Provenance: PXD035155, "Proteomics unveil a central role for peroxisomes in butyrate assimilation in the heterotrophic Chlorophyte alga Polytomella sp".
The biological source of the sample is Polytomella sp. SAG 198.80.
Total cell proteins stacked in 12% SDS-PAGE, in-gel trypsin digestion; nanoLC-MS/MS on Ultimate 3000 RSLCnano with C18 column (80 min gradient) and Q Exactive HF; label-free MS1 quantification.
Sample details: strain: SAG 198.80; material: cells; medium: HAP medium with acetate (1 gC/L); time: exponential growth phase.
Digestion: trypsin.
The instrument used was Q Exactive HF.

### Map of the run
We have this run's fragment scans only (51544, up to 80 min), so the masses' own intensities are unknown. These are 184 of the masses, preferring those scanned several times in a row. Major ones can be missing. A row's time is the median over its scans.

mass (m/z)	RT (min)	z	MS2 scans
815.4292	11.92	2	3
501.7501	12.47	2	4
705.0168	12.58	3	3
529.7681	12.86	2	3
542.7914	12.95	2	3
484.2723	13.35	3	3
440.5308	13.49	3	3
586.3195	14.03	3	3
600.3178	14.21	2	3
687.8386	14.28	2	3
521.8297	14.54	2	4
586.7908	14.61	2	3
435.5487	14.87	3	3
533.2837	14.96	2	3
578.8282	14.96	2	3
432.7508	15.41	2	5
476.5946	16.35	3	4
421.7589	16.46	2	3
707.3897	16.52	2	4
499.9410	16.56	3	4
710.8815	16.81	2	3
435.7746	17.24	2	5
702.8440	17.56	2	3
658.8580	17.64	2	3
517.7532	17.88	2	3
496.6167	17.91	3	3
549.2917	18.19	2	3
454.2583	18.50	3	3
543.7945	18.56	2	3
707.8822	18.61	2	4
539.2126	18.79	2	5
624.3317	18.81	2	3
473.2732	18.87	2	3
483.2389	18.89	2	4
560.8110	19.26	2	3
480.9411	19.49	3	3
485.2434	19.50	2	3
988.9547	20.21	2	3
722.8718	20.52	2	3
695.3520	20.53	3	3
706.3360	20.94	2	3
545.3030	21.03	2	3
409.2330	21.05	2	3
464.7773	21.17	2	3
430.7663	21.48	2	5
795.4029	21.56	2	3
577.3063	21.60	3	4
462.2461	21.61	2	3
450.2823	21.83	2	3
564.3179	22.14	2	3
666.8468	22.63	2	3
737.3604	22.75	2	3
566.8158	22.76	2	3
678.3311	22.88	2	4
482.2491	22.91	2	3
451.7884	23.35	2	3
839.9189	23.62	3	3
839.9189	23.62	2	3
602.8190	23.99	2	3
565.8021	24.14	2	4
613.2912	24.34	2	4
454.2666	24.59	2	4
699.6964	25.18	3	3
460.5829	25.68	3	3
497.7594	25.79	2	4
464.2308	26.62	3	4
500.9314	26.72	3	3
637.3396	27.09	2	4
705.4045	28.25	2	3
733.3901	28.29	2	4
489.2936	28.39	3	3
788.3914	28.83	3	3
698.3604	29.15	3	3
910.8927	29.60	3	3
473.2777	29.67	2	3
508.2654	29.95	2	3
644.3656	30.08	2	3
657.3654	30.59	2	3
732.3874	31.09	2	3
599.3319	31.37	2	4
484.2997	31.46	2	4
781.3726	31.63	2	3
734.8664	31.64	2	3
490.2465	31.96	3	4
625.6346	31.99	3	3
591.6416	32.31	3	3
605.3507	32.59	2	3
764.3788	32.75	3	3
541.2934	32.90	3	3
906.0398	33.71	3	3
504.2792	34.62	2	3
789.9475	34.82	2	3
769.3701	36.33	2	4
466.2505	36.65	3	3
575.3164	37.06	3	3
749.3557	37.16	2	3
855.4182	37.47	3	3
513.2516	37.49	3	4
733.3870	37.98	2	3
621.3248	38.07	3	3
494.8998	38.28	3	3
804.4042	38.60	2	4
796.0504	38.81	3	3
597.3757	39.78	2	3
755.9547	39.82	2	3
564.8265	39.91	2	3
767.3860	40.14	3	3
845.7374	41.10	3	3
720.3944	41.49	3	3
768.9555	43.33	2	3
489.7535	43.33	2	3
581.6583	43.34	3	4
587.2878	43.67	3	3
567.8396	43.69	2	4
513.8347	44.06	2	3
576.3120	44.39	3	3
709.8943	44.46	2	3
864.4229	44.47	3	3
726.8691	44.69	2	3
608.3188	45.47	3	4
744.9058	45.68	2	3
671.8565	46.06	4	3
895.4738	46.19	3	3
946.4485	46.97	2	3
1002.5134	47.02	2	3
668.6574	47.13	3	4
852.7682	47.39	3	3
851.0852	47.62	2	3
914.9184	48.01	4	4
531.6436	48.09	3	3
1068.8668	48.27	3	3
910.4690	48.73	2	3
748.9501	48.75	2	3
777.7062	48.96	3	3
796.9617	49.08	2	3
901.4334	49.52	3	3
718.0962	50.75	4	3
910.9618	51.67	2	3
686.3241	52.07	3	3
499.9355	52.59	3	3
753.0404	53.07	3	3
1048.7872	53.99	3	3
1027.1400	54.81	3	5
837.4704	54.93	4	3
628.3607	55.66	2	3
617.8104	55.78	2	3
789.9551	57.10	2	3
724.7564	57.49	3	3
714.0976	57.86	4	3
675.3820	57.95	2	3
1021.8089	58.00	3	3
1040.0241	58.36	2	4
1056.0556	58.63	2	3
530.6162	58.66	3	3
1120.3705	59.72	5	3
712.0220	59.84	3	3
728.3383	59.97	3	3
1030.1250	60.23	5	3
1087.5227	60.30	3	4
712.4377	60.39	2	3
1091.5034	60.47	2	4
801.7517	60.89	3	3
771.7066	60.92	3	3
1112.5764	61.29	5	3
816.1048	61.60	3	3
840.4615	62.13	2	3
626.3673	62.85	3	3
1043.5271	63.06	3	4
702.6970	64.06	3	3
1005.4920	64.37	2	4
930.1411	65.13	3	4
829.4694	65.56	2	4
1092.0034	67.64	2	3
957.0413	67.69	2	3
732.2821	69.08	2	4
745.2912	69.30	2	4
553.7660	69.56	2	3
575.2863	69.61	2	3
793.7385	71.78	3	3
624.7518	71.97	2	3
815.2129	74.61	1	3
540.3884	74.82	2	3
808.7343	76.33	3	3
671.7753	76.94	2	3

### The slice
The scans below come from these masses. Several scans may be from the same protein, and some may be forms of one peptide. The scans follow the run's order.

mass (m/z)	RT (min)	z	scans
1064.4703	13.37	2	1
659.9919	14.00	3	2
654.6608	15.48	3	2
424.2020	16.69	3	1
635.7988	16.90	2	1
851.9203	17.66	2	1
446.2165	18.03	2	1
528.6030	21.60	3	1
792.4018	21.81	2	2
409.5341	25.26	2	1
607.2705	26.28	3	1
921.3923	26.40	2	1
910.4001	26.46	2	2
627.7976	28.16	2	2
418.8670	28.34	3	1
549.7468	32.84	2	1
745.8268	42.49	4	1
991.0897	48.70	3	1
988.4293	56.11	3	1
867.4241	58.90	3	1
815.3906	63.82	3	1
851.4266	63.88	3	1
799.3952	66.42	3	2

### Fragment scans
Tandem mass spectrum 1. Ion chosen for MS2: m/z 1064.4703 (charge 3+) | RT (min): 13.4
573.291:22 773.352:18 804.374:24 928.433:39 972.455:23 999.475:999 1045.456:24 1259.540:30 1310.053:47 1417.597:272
Candidate sequences:
* TVDKEVEEEEAEEEKPEEEEGNVEEEK (tentative)
Interpreted peaks: 573.29 b5 | 773.35 y13^2 | 804.37 y7 | 1310.05 y22^2 | 1417.60 y12

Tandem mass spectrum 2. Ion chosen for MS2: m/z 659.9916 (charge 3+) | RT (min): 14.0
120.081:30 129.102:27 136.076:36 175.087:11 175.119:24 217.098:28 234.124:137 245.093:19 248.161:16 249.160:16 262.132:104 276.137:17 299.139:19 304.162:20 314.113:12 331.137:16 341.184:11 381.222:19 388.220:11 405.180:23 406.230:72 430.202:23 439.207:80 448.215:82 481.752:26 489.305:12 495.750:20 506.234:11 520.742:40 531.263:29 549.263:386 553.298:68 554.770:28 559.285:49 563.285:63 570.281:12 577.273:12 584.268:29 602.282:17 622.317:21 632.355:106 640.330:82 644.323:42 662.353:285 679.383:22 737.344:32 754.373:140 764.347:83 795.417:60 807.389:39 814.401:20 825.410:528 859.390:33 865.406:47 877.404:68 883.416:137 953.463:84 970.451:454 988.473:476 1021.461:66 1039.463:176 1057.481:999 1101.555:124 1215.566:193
Candidate sequences:
* M[Oxidation]KETQKDIYYITGESR (firm)
Interpreted peaks: 136.08 imm Y | 175.12 y1 | 276.14 b2 | 341.18 b3-CH4SO | 405.18 b3 | 430.20 y4-H2O | 439.21 b7^2 | 448.22 y4 | 495.75 b8^2 | 549.26 y5 | 553.30 int. IYYI | 662.35 y6 | 825.41 y7 | 859.39 b7-H2O | 877.40 b7 | 988.47 y8 | 1101.56 y9

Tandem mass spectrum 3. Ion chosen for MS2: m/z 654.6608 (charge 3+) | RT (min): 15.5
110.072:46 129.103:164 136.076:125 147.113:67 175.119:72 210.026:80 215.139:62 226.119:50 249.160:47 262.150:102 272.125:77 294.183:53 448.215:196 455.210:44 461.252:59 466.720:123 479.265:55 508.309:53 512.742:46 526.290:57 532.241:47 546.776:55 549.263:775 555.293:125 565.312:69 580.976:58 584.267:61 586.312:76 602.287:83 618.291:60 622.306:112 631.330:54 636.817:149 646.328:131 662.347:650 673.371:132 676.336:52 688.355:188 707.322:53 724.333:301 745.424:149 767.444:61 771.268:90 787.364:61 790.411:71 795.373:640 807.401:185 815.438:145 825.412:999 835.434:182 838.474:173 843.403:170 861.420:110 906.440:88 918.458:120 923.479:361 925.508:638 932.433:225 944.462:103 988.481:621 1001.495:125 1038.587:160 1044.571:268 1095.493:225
Relative to scan 2, this peptide measures about 15.99 Da lighter. Recurring here: scan 2's y1, y4, y5, y6, y7 and y8. Shifted by that mass: scan 2's b7 to 861.42.
Candidate sequences:
* MKETQKDIYYITGESR (firm)
Interpreted peaks: 136.08 imm Y | 175.12 y1 | 262.15 y2 | 448.22 y4 | 532.24 y5-NH3 | 549.26 y5 | 618.29 b5 | 662.35 y6 | 807.40 y7-H2O | 825.41 y7 | 843.40 b7-H2O | 861.42 b7 | 988.48 y8

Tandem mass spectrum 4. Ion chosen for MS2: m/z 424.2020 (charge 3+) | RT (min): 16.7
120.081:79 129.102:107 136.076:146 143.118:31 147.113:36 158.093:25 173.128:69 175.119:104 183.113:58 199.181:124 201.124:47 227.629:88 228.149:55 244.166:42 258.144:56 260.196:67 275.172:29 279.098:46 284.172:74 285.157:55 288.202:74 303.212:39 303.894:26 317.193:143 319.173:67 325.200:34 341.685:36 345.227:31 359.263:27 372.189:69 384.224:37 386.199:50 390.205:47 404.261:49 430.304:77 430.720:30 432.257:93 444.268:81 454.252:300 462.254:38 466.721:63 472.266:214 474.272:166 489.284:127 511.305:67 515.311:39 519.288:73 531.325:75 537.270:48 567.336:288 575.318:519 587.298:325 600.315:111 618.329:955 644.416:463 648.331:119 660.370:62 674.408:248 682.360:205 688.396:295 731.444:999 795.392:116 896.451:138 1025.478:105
Candidate sequences:
* RAPFDM[Oxidation]FDQK (firm)
Interpreted peaks: 120.08 imm F | 129.10 y1-H2O | 147.11 y1 | 227.63 b4-H2O^2 | 228.15 b2 | 258.14 y2-NH3 | 275.17 y2 | 325.20 b3 | 372.19 y3-H2O | 390.21 y3 | 454.25 b4-H2O | 472.27 b4 | 537.27 y4 | 587.30 b5

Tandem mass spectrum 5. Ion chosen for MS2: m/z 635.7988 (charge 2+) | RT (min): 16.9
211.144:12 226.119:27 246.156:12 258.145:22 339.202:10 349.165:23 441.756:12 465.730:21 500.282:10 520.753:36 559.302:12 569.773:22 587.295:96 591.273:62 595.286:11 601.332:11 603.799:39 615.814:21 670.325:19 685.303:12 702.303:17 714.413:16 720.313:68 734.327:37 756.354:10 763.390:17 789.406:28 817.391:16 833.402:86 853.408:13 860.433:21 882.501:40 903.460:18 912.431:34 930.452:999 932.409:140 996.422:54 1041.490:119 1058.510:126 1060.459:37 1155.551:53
Candidate sequences:
* RAPFDM[Oxidation]FDQK (good)
Interpreted peaks: 258.15 y2-NH3 | 559.30 a5 | 587.30 b5 | 603.80 precursor-CH4SO^2 | 734.33 b6 | 996.42 b8

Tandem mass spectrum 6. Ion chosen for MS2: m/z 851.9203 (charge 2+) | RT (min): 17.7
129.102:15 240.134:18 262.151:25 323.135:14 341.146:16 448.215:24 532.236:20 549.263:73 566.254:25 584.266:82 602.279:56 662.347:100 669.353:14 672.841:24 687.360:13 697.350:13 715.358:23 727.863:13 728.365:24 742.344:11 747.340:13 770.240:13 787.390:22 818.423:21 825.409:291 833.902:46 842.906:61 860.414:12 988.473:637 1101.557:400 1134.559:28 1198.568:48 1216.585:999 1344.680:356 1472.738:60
Compared with scan 3, this peptide measures about 259.13 Da lighter. Shared peaks include that scan's y2, y4, y5, y6, y7 and y8. Shifted by that mass: that scan's b7 to 602.28 (b5 here).
Candidate sequences:
* ETQKDIYYITGESR (firm)
Interpreted peaks: 262.15 y2 | 341.15 b3-H2O | 448.22 y4 | 532.24 y5-NH3 | 549.26 y5 | 584.27 b5-H2O | 602.28 b5 | 662.35 y6 | 672.84 y11^2 | 697.35 b6-H2O | 715.36 b6 | 727.86 y12-H2O^2 | 728.37 y12-NH3^2 | 787.39 y13^2 | 825.41 y7 | 842.91 precursor-H2O^2 | 860.41 b7-H2O | 988.47 y8 | 1101.56 y9 | 1198.57 y10-H2O | 1216.59 y10 | 1344.68 y11 | 1472.74 y12

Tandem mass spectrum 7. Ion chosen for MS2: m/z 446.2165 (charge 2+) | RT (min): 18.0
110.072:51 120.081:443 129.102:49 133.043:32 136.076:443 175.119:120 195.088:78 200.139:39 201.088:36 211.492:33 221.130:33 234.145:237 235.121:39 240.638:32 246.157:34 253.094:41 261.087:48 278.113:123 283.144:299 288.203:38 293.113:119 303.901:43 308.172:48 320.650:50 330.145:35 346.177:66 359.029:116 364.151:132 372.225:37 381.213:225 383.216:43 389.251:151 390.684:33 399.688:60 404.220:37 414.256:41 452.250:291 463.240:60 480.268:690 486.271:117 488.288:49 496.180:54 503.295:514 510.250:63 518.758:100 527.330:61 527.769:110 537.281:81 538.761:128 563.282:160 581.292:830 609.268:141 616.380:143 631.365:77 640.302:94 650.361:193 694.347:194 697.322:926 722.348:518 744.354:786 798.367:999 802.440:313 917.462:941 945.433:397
Candidate sequences:
* FYEAFSK (firm)
Interpreted peaks: 120.08 imm F | 129.10 y1-H2O | 136.08 imm Y | 234.15 y2 | 283.14 a2 | 364.15 int. YEA | 381.21 y3 | 452.25 y4 | 563.28 y5-H2O | 581.29 y5 | 744.35 y6

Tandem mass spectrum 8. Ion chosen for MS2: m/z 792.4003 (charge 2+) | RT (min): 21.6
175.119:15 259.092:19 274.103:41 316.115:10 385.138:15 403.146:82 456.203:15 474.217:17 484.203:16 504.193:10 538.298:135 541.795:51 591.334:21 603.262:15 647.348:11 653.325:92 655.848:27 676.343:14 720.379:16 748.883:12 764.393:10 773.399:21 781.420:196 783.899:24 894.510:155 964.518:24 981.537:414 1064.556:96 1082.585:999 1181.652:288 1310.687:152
Candidate sequences:
* SGEEVTSLKDYVTR (firm)
Interpreted peaks: 175.12 y1 | 259.09 int. EE | 274.10 b3 | 316.12 int. GEE | 385.14 b4-H2O | 403.15 b4 | 484.20 b5-H2O | 538.30 y4 | 541.80 y9^2 | 591.33 y10^2 | 603.26 b6 | 653.33 y5 | 655.85 y11^2 | 720.38 y12^2 | 748.88 y13^2 | 764.39 y6-NH3 | 781.42 y6 | 894.51 y7 | 964.52 y8-NH3 | 981.54 y8 | 1082.59 y9 | 1181.65 y10 | 1310.69 y11

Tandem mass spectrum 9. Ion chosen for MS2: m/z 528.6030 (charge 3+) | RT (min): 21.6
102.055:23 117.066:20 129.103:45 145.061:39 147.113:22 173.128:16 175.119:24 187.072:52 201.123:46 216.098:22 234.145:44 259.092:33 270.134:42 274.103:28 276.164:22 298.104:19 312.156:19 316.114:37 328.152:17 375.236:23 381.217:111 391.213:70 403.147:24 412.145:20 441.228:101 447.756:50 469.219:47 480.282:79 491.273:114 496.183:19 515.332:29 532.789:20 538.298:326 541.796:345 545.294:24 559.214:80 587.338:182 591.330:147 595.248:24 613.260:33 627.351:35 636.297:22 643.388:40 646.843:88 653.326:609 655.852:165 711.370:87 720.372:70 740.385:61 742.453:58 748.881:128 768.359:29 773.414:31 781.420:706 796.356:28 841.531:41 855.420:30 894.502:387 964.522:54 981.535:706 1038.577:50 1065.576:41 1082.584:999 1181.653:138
The same neutral mass as scan 8, at another charge and at about the same time. Recurring here: that scan's y8, y9, y9^2, y10, y10^2, y11^2, y12^2 and y13^2.
Candidate sequences:
* SGEEVTSLKDYVTR (firm)
Interpreted peaks: 102.06 imm E | 117.07 a2 | 145.06 b2 | 173.13 int. VT-CO | 175.12 y1 | 187.07 int. GE | 201.12 int. VT | 259.09 int. EE | 274.10 b3 | 276.16 y2 | 298.10 int. GEE-H2O | 316.11 int. GEE | 375.24 y3 | 391.21 y6^2 | 403.15 b4 | 447.76 y7^2 | 491.27 y8^2 | 532.79 y9-H2O^2 | 538.30 y4 | 541.80 y9^2 | 591.33 y10^2 | 636.30 y5-NH3 | 646.84 y11-H2O^2 | 653.33 y5 | 655.85 y11^2 | 711.37 y12-H2O^2 | 720.37 y12^2 | 748.88 y13^2 | 781.42 y6 | 894.50 y7 | 981.54 y8 | 1082.58 y9 | 1181.65 y10

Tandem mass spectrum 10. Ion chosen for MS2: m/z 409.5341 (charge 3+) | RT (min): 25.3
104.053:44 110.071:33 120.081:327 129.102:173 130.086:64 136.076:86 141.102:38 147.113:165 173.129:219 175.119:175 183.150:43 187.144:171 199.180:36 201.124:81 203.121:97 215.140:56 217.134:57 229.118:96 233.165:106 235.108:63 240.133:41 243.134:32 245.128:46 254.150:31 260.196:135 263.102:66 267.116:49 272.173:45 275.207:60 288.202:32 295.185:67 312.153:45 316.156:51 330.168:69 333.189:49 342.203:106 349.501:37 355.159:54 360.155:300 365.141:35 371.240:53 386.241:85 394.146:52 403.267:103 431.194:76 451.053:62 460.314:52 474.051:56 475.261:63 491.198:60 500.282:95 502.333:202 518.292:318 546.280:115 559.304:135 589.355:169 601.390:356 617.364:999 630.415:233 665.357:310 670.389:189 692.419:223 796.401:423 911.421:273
Candidate sequences:
* APFDMFDQKK (firm)
Interpreted peaks: 104.05 imm M | 120.08 imm F | 129.10 y1-H2O | 130.09 y1-NH3 | 141.10 a2 | 147.11 y1 | 275.21 y2 | 333.19 y5^2 | 360.16 int. PFD | 386.24 y3-NH3 | 394.15 int. FDM | 403.27 y3 | 431.19 b4 | 491.20 int. PFDM | 500.28 y4-H2O | 518.29 y4 | 665.36 y5 | 796.40 y6 | 911.42 y7

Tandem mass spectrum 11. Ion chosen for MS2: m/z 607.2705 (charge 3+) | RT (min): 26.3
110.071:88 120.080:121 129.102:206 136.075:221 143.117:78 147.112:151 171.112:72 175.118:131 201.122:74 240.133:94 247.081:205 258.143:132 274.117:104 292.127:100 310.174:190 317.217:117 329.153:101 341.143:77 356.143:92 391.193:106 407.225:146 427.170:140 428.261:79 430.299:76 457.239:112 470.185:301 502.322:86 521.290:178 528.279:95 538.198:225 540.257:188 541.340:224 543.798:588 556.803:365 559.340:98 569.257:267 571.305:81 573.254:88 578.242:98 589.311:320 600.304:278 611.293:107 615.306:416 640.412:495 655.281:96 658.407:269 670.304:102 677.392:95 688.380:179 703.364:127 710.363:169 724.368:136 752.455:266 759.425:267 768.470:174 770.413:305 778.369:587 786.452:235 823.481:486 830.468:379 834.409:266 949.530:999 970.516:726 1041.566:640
Candidate sequences:
* NPEEVTNEEYSAFYK (firm)
Interpreted peaks: 120.08 imm F | 129.10 y1-H2O | 136.08 imm Y | 147.11 y1 | 310.17 y2 | 341.14 b3 | 457.24 y3 | 470.19 b4 | 528.28 y4 | 569.26 b5 | 615.31 y5 | 670.30 b6 | 778.37 y6

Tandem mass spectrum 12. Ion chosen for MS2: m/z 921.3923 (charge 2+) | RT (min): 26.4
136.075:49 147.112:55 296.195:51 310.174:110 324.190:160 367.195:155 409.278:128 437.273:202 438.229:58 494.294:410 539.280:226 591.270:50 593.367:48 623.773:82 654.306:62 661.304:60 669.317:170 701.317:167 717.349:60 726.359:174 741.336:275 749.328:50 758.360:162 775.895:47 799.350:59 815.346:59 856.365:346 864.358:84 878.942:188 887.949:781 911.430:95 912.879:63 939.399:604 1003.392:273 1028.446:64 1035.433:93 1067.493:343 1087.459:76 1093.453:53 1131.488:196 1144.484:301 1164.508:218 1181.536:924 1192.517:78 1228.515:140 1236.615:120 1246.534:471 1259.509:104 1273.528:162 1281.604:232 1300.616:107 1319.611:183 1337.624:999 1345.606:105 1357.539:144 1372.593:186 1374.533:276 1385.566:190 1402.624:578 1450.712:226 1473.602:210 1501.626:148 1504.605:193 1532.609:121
Candidate sequences:
* NPEEVTNEEYSAFYK + a sodium ion in place of a proton (+21.982 Da) (site open) (tentative)
Interpreted peaks: 136.08 imm Y | 147.11 y1 | 310.17 y2 | 912.88 precursor-NH3^2 | 1273.53 y10 | 1372.59 y11 | 1501.63 y12 | 1504.61 a13 | 1532.61 b13

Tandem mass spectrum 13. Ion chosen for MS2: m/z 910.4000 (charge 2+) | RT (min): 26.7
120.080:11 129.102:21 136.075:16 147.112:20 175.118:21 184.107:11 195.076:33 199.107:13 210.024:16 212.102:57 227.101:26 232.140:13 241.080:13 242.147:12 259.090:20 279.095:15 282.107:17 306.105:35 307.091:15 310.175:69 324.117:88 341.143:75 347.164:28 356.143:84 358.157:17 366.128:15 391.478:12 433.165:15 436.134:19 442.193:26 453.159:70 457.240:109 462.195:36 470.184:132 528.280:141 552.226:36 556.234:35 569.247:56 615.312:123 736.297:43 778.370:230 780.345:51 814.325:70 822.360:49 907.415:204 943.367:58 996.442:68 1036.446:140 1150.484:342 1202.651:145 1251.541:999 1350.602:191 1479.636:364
The same neutral mass as scan 11, in a different charge state and at about the same time. Recurring here: that scan's b4, b5, y1, y2, y3, y4, y5 and y6.
Candidate sequences:
* NPEEVTNEEYSAFYK (firm)
Interpreted peaks: 120.08 imm F | 129.10 y1-H2O | 136.08 imm Y | 147.11 y1 | 184.11 a2 | 195.08 b2-NH3 | 199.11 int. PE-CO | 212.10 b2 | 227.10 int. PE | 241.08 int. EE-H2O | 259.09 int. EE | 310.18 y2 | 324.12 b3-NH3 | 341.14 b3 | 356.14 int. PEE | 358.16 int. EEV | 453.16 b4-NH3 | 457.24 y3 | 470.18 b4 | 528.28 y4 | 552.23 b5-NH3 | 569.25 b5 | 615.31 y5 | 778.37 y6 | 907.42 y7 | 1036.45 y8 | 1150.48 y9 | 1251.54 y10 | 1350.60 y11 | 1479.64 y12

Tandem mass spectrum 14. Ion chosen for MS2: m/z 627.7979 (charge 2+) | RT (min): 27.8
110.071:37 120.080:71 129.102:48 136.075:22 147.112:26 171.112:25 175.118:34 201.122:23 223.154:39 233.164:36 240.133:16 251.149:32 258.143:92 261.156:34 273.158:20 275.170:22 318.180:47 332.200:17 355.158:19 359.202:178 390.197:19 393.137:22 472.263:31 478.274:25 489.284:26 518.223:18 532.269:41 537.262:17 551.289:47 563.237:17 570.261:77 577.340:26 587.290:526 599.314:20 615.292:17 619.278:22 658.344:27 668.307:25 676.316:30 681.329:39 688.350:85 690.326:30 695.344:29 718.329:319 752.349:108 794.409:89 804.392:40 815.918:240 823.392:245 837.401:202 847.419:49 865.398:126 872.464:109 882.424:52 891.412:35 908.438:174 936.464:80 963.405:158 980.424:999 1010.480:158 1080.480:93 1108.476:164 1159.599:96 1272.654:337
Compared with scan 5, the neutral mass is about 16.00 Da lighter. Recurring here: scan 5's b5. Moved by the same mass: scan 5's b6 to 718.33, b8 to 980.42.
Candidate sequences:
* RAPFDMFDQK (firm)
Interpreted peaks: 120.08 imm F | 129.10 y1-H2O | 147.11 y1 | 258.14 y2-NH3 | 275.17 y2 | 390.20 y3 | 472.26 b4 | 537.26 y4 | 570.26 b5-NH3 | 587.29 b5 | 619.28 precursor-NH3^2 | 668.31 y5 | 718.33 b6 | 837.40 a7 | 865.40 b7 | 963.41 b8-NH3 | 980.42 b8 | 1080.48 y9-H2O | 1108.48 b9

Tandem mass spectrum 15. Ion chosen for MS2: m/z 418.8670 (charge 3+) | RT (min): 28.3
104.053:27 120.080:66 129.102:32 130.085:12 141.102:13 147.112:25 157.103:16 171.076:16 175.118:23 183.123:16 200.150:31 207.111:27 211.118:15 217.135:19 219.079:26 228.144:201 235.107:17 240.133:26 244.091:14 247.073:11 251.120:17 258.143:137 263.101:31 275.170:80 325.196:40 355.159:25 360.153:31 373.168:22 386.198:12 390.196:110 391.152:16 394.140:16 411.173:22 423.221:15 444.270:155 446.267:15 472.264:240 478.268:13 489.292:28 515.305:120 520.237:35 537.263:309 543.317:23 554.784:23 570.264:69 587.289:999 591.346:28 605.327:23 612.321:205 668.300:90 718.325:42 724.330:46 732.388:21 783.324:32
The same neutral mass as scan 14, in a different charge state. Recurring here: scan 14's b4, b5, b6, y1, y2, y3, y4 and y5.
Candidate sequences:
* RAPFDMFDQK (firm)
Interpreted peaks: 104.05 imm M | 120.08 imm F | 129.10 y1-H2O | 130.09 y1-NH3 | 147.11 y1 | 200.15 a2 | 211.12 b2-NH3 | 219.08 int. DM-CO | 228.14 b2 | 235.11 int. FD-CO | 244.09 int. DQ | 247.07 int. DM | 258.14 y2-NH3 | 263.10 int. FD | 275.17 y2 | 325.20 b3 | 360.15 int. PFD | 373.17 y3-NH3 | 390.20 y3 | 394.14 int. FDM | 444.27 a4 | 472.26 b4 | 520.24 y4-NH3 | 537.26 y4 | 570.26 b5-NH3 | 587.29 b5 | 668.30 y5 | 718.33 b6 | 783.32 y6

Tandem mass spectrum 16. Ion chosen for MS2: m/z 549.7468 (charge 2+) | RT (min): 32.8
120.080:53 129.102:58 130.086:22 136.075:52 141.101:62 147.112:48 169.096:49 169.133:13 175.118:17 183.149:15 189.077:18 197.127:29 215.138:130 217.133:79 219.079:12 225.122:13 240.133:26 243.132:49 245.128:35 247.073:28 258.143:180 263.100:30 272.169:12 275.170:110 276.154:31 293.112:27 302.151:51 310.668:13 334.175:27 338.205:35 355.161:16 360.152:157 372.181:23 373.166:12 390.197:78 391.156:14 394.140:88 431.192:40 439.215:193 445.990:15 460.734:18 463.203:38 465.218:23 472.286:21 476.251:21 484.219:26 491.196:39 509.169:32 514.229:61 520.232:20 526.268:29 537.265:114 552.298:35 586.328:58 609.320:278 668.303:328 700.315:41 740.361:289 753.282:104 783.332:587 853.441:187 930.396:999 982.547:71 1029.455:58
Compared with scan 10, the neutral mass is about 128.10 Da lighter. Shared peaks include scan 10's b4 and y1. Shifted by that mass: that scan's y3 to 275.17 (y2 here), y4 to 390.20 (y3 here), y5 to 537.27 (y4 here), y6 to 668.30 (y5 here), y7 to 783.33 (y6 here).
Candidate sequences:
* APFDMFDQK (firm)
Interpreted peaks: 120.08 imm F | 129.10 y1-H2O | 130.09 y1-NH3 | 141.10 a2 | 147.11 y1 | 169.10 b2 | 217.13 int. PF-CO | 219.08 int. DM-CO | 245.13 int. PF | 247.07 int. DM | 258.14 y2-NH3 | 263.10 int. FD | 275.17 y2 | 360.15 int. PFD | 372.18 y3-H2O | 373.17 y3-NH3 | 390.20 y3 | 394.14 int. FDM | 431.19 b4 | 491.20 int. PFDM | 509.17 int. DMFD | 514.23 y8^2 | 520.23 y4-NH3 | 537.27 y4 | 668.30 y5 | 753.28 int. PFDMFD | 783.33 y6 | 930.40 y7

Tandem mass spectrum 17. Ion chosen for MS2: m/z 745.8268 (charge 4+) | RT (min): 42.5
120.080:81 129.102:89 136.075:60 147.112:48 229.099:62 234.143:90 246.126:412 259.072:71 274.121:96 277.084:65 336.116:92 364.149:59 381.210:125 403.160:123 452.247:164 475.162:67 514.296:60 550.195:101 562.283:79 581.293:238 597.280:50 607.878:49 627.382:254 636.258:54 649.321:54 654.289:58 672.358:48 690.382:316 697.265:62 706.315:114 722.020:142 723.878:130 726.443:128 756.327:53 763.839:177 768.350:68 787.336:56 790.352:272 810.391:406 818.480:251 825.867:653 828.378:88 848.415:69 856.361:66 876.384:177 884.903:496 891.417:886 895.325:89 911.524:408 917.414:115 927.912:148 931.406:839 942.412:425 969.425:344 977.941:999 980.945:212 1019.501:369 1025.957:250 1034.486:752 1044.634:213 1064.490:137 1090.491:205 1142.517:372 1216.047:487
Against scan 7, this peptide measures about 2088.86 Da heavier. Recurring here: scan 7's y2, y3, y4 and y5.
Candidate sequences:
* C[Carbamidomethyl]LEM[Oxidation]FSEIADNKDDYNKFYEAFSK (firm)
Interpreted peaks: 120.08 imm F | 129.10 y1-H2O | 136.08 imm Y | 147.11 y1 | 234.14 y2 | 246.13 a2 | 259.07 int. EM[Oxidation]-H2O | 274.12 b2 | 277.08 int. EM[Oxidation] | 364.15 int. FSE | 381.21 y3 | 403.16 b3 | 452.25 y4 | 550.20 b4 | 581.29 y5 | 697.27 b5 | 706.32 y11^2 | 763.84 y12^2 | 876.38 y14-NH3^2 | 884.90 y14^2 | 891.42 y7 | 895.33 b7-H2O | 942.41 y15^2 | 969.43 y16-NH3^2 | 977.94 y16^2 | 1019.50 y8 | 1025.96 y17-NH3^2 | 1034.49 y17^2 | 1090.49 y18-NH3^2 | 1142.52 y19^2 | 1216.05 y20^2

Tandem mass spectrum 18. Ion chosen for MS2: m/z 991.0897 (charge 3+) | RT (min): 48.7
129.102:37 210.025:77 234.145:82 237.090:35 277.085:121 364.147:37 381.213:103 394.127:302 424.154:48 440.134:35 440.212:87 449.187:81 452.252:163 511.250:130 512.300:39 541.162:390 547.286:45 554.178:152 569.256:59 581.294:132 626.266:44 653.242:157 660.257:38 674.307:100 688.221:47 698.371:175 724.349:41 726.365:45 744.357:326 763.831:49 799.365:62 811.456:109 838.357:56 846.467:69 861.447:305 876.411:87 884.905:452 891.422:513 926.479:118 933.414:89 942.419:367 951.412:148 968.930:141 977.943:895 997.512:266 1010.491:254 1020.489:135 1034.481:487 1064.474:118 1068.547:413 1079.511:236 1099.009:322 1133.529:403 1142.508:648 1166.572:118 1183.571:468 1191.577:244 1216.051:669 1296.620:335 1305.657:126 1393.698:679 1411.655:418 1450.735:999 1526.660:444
Relative to scan 17, this peptide measures about 9.03 Da lighter. Shared peaks include that scan's y7, y12^2, y14^2, y15^2, y16^2, y17^2, y19^2 and y20^2. Shifted by that mass: scan 17's b3 to 394.13, b4 to 541.16, b5 to 688.22.
Candidate sequences:
* C[Trioxidation]LEM[Oxidation]FSEIADNKDDYNKFYEAFSK (good)
Interpreted peaks: 129.10 y1-H2O | 234.15 y2 | 237.09 a2 | 277.09 int. EM[Oxidation] | 364.15 int. FSE | 381.21 y3 | 394.13 b3 | 424.15 int. EM[Oxidation]F | 452.25 y4 | 541.16 b4 | 581.29 y5 | 688.22 b5 | 744.36 y6 | 763.83 y12^2 | 876.41 y14-NH3^2 | 884.91 y14^2 | 891.42 y7 | 933.41 y15-H2O^2 | 942.42 y15^2 | 968.93 y16-H2O^2 | 977.94 y16^2 | 1034.48 y17^2 | 1099.01 y18^2 | 1133.53 y19-H2O^2 | 1142.51 y19^2 | 1216.05 y20^2 | 1296.62 y10 | 1411.66 y11 | 1526.66 y12

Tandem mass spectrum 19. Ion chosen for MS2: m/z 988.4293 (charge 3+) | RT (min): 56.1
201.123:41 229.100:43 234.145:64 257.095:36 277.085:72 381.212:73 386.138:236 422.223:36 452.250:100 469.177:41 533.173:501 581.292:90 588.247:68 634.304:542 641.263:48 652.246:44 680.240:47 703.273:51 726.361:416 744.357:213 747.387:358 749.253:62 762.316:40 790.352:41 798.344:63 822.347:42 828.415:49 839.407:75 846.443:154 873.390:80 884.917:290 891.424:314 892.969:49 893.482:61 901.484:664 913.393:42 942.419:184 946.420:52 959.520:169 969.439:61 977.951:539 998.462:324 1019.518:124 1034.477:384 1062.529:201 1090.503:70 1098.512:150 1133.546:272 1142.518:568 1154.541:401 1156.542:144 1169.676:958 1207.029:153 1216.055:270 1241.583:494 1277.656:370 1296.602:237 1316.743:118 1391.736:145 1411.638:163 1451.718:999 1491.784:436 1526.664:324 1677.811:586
Against scan 17, this peptide measures about 17.01 Da lighter. Shared peaks include that scan's y7, y8, y14^2, y15^2, y16^2, y17^2, y19^2 and y20^2. Shifted by that mass: that scan's b3 to 386.14, b4 to 533.17, b5 to 680.24.
Candidate sequences:
* C[Pyro-carbamidomethyl]LEM[Oxidation]FSEIADNKDDYNKFYEAFSK (fair)
Interpreted peaks: 229.10 a2 | 234.15 y2 | 257.10 b2 | 381.21 y3 | 386.14 b3 | 452.25 y4 | 469.18 b4-CH4SO | 533.17 b4 | 581.29 y5 | 652.25 a5 | 680.24 b5 | 703.27 b6-CH4SO | 744.36 y6 | 749.25 b6-H2O | 884.92 y14^2 | 891.42 y7 | 942.42 y15^2 | 969.44 y16-NH3^2 | 977.95 y16^2 | 1019.52 y8 | 1034.48 y17^2 | 1090.50 y18-NH3^2 | 1142.52 y19^2 | 1216.06 y20^2 | 1411.64 y11 | 1526.66 y12

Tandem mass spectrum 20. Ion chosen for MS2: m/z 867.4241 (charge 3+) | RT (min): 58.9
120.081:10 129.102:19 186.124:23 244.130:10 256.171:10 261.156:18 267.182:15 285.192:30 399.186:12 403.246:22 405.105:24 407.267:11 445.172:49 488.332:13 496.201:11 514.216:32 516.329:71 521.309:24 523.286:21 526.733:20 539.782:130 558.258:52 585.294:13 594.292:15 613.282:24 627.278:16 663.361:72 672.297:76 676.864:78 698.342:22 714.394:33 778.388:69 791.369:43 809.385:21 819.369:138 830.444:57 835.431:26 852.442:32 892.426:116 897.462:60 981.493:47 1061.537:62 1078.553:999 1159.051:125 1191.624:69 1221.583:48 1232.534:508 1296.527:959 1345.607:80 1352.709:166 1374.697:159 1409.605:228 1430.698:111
Candidate sequences:
* RVFIM[Oxidation]DNC[Carbamidomethyl]EDIIPEW[Dioxidation]LNFIK (good)
Interpreted peaks: 120.08 b2-NH3^2 | 129.10 y1-H2O | 256.17 b2 | 261.16 y4^2 | 403.25 b3 | 405.11 int. C[Carbamidomethyl]ED | 407.27 y3 | 445.17 int. PEW[Dioxidation] | 488.33 a4 | 516.33 b4 | 521.31 y4 | 526.73 b8^2 | 539.78 y8^2 | 663.36 b5 | 672.30 int. PEW[Dioxidation]LN | 714.39 b6-CH4SO | 778.39 b6 | 835.43 y6-NH3 | 852.44 y6 | 892.43 b7 | 981.49 y7 | 1061.54 y8-NH3 | 1078.55 y8 | 1191.62 y9 | 1232.53 b10-CH4SO | 1296.53 b10 | 1345.61 b11-CH4SO | 1409.61 b11

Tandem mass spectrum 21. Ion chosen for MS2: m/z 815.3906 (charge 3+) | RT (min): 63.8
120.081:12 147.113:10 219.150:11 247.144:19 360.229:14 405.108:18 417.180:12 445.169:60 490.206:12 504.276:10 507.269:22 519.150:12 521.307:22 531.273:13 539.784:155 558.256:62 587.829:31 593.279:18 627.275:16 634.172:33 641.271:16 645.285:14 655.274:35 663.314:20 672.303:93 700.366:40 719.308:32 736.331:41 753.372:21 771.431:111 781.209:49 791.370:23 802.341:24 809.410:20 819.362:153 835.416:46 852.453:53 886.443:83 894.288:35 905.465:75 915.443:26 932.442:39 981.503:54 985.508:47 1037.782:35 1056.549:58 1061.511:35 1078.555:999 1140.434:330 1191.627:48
Against scan 20, the neutral mass is about 156.10 Da lighter. Recurring here: that scan's y4, y6, y7, y8, y8^2 and y9. Moved by the same mass: scan 20's b3 to 247.14 (b2 here), b4 to 360.23 (b3 here), b5 to 507.27 (b4 here), b7 to 736.33 (b6 here), b10 to 1140.43 (b9 here).
Candidate sequences:
* VFIM[Oxidation]DNC[Carbamidomethyl]EDIIPEW[Dioxidation]LNFIK (good)
Interpreted peaks: 120.08 imm F | 147.11 y1 | 219.15 a2 | 247.14 b2 | 360.23 b3 | 405.11 int. C[Carbamidomethyl]ED | 445.17 int. PEW[Dioxidation] | 504.28 y4-NH3 | 507.27 b4 | 519.15 int. DNC[Carbamidomethyl]E | 521.31 y4 | 531.27 y8-NH3^2 | 539.78 y8^2 | 558.26 int. IPEW[Dioxidation] | 672.30 int. PEW[Dioxidation]LN | 719.31 b6-NH3 | 736.33 b6 | 819.36 int. PEW[Dioxidation]LNF | 852.45 y6 | 981.50 y7 | 1078.56 y8 | 1140.43 b9 | 1191.63 y9

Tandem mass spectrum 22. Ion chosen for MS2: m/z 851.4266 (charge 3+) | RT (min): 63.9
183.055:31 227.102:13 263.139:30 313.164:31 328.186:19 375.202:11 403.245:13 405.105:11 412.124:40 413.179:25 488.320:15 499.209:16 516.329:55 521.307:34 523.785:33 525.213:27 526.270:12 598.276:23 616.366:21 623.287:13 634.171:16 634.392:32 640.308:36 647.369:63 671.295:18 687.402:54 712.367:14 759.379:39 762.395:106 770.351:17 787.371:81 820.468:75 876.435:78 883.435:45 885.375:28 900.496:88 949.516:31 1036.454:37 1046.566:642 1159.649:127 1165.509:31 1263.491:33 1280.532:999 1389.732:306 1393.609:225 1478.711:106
Compared with scan 20, this peptide measures about 47.99 Da lighter. The peaks in common include scan 20's b3, b4 and y4.
Candidate sequences:
* RVFIMDNC[Carbamidomethyl]EDIIPEWLNFIK (firm)
Interpreted peaks: 227.10 int. PE | 375.20 int. LNF | 403.25 b3 | 405.11 int. C[Carbamidomethyl]ED | 413.18 int. PEW | 516.33 b4 | 521.31 y4 | 523.79 y8^2 | 634.39 y5 | 640.31 int. PEWLN | 647.37 b5 | 762.40 b6 | 787.37 int. PEWLNF | 820.47 y6 | 876.44 b7 | 949.52 y7 | 1036.45 b8 | 1046.57 y8 | 1159.65 y9 | 1165.51 b9 | 1280.53 b10 | 1393.61 b11

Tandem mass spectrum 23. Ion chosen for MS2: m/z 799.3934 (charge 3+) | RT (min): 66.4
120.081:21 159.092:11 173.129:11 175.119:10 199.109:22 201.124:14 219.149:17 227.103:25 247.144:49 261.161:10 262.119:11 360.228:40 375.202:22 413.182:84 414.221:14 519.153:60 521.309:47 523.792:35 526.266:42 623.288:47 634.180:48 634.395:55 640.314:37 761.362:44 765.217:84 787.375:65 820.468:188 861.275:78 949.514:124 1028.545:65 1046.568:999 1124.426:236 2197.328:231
Against scan 22, this peptide measures about 156.10 Da lighter. Recurring here: scan 22's y4, y5, y6, y7, y8 and y8^2. Moved by the same mass: that scan's b3 to 247.14 (b2 here), b4 to 360.23 (b3 here), b10 to 1124.43 (b9 here).
Candidate sequences:
* VFIMDNC[Carbamidomethyl]EDIIPEWLNFIK (good)
Interpreted peaks: 120.08 imm F | 159.09 imm W | 199.11 int. PE-CO | 219.15 a2 | 227.10 int. PE | 247.14 b2 | 261.16 y4^2 | 262.12 int. NF | 360.23 b3 | 375.20 int. LNF | 413.18 int. PEW | 519.15 int. DNC[Carbamidomethyl]E | 521.31 y4 | 523.79 y8^2 | 526.27 int. IPEW | 634.40 y5 | 640.31 int. PEWLN | 787.38 int. PEWLNF | 820.47 y6 | 949.51 y7 | 1028.55 y8-H2O | 1046.57 y8 | 1124.43 b9

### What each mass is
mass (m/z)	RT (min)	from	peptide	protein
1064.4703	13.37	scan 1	TVDKEVEEEEAEEEKPEEEEGNVEEEK (uncertain)	Histidine kinase/HSP90-like ATPase domain-containing protein (A0A7S0YC02), if the peptide is right
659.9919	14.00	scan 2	M[Oxidation]KETQKDIYYITGESR	Histidine kinase/HSP90-like ATPase domain-containing protein (A0A7S0YC02)
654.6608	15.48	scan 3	MKETQKDIYYITGESR	Histidine kinase/HSP90-like ATPase domain-containing protein (A0A7S0YC02)
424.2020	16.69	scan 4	RAPFDM[Oxidation]FDQK	Histidine kinase/HSP90-like ATPase domain-containing protein (A0A7S0YC02)
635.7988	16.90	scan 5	RAPFDM[Oxidation]FDQK	Histidine kinase/HSP90-like ATPase domain-containing protein (A0A7S0YC02)
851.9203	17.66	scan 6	ETQKDIYYITGESR	Histidine kinase/HSP90-like ATPase domain-containing protein (A0A7S0YC02)
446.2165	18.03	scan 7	FYEAFSK	Histidine kinase/HSP90-like ATPase domain-containing protein (A0A7S0YC02)
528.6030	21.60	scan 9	SGEEVTSLKDYVTR	Histidine kinase/HSP90-like ATPase domain-containing protein (A0A7S0YC02)
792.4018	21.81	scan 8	SGEEVTSLKDYVTR	Histidine kinase/HSP90-like ATPase domain-containing protein (A0A7S0YC02)
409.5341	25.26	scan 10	APFDMFDQKK	Histidine kinase/HSP90-like ATPase domain-containing protein (A0A7S0YC02)
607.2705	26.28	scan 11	NPEEVTNEEYSAFYK	Histidine kinase/HSP90-like ATPase domain-containing protein (A0A7S0YC02)
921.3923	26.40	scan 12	NPEEVTNEEYSAFYK with a sodium ion in place of a proton (+21.982 Da) (unlocalised) (only a guess)	Histidine kinase/HSP90-like ATPase domain-containing protein (A0A7S0YC02), if the peptide is right
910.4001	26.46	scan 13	NPEEVTNEEYSAFYK	Histidine kinase/HSP90-like ATPase domain-containing protein (A0A7S0YC02)
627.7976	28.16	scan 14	RAPFDMFDQK	Histidine kinase/HSP90-like ATPase domain-containing protein (A0A7S0YC02)
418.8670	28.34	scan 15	RAPFDMFDQK	Histidine kinase/HSP90-like ATPase domain-containing protein (A0A7S0YC02)
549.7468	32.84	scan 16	APFDMFDQK	Histidine kinase/HSP90-like ATPase domain-containing protein (A0A7S0YC02)
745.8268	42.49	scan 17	C[Carbamidomethyl]LEM[Oxidation]FSEIADNKDDYNKFYEAFSK	Histidine kinase/HSP90-like ATPase domain-containing protein (A0A7S0YC02)
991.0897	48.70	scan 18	C[Trioxidation]LEM[Oxidation]FSEIADNKDDYNKFYEAFSK	Histidine kinase/HSP90-like ATPase domain-containing protein (A0A7S0YC02)
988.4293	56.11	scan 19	C[Pyro-carbamidomethyl]LEM[Oxidation]FSEIADNKDDYNKFYEAFSK (uncertain)	Histidine kinase/HSP90-like ATPase domain-containing protein (A0A7S0YC02), if the peptide is right
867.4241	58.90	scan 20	RVFIM[Oxidation]DNC[Carbamidomethyl]EDIIPEW[Dioxidation]LNFIK	Histidine kinase/HSP90-like ATPase domain-containing protein (A0A7S0YC02)
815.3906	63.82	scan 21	VFIM[Oxidation]DNC[Carbamidomethyl]EDIIPEW[Dioxidation]LNFIK	Histidine kinase/HSP90-like ATPase domain-containing protein (A0A7S0YC02)
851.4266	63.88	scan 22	RVFIMDNC[Carbamidomethyl]EDIIPEWLNFIK	Histidine kinase/HSP90-like ATPase domain-containing protein (A0A7S0YC02)
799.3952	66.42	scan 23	VFIMDNC[Carbamidomethyl]EDIIPEWLNFIK	Histidine kinase/HSP90-like ATPase domain-containing protein (A0A7S0YC02)

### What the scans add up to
- Scans 2, 3, 4, 5, 6, 7, 8, 9, 10, 11, 13, 14, 15, 16, 17, 18, 20, 21, 22 and 23: 11 peptides of Histidine kinase/HSP90-like ATPase domain-containing protein (PPAR00522_LOCUS4329, A0A7S0YC02, Polytomella parva). These scans cover residues 269-283, 315-325, 336-355, 389-412 and 439-468 of its 699 residues. Scans 1, 12 and 19 may belong here too.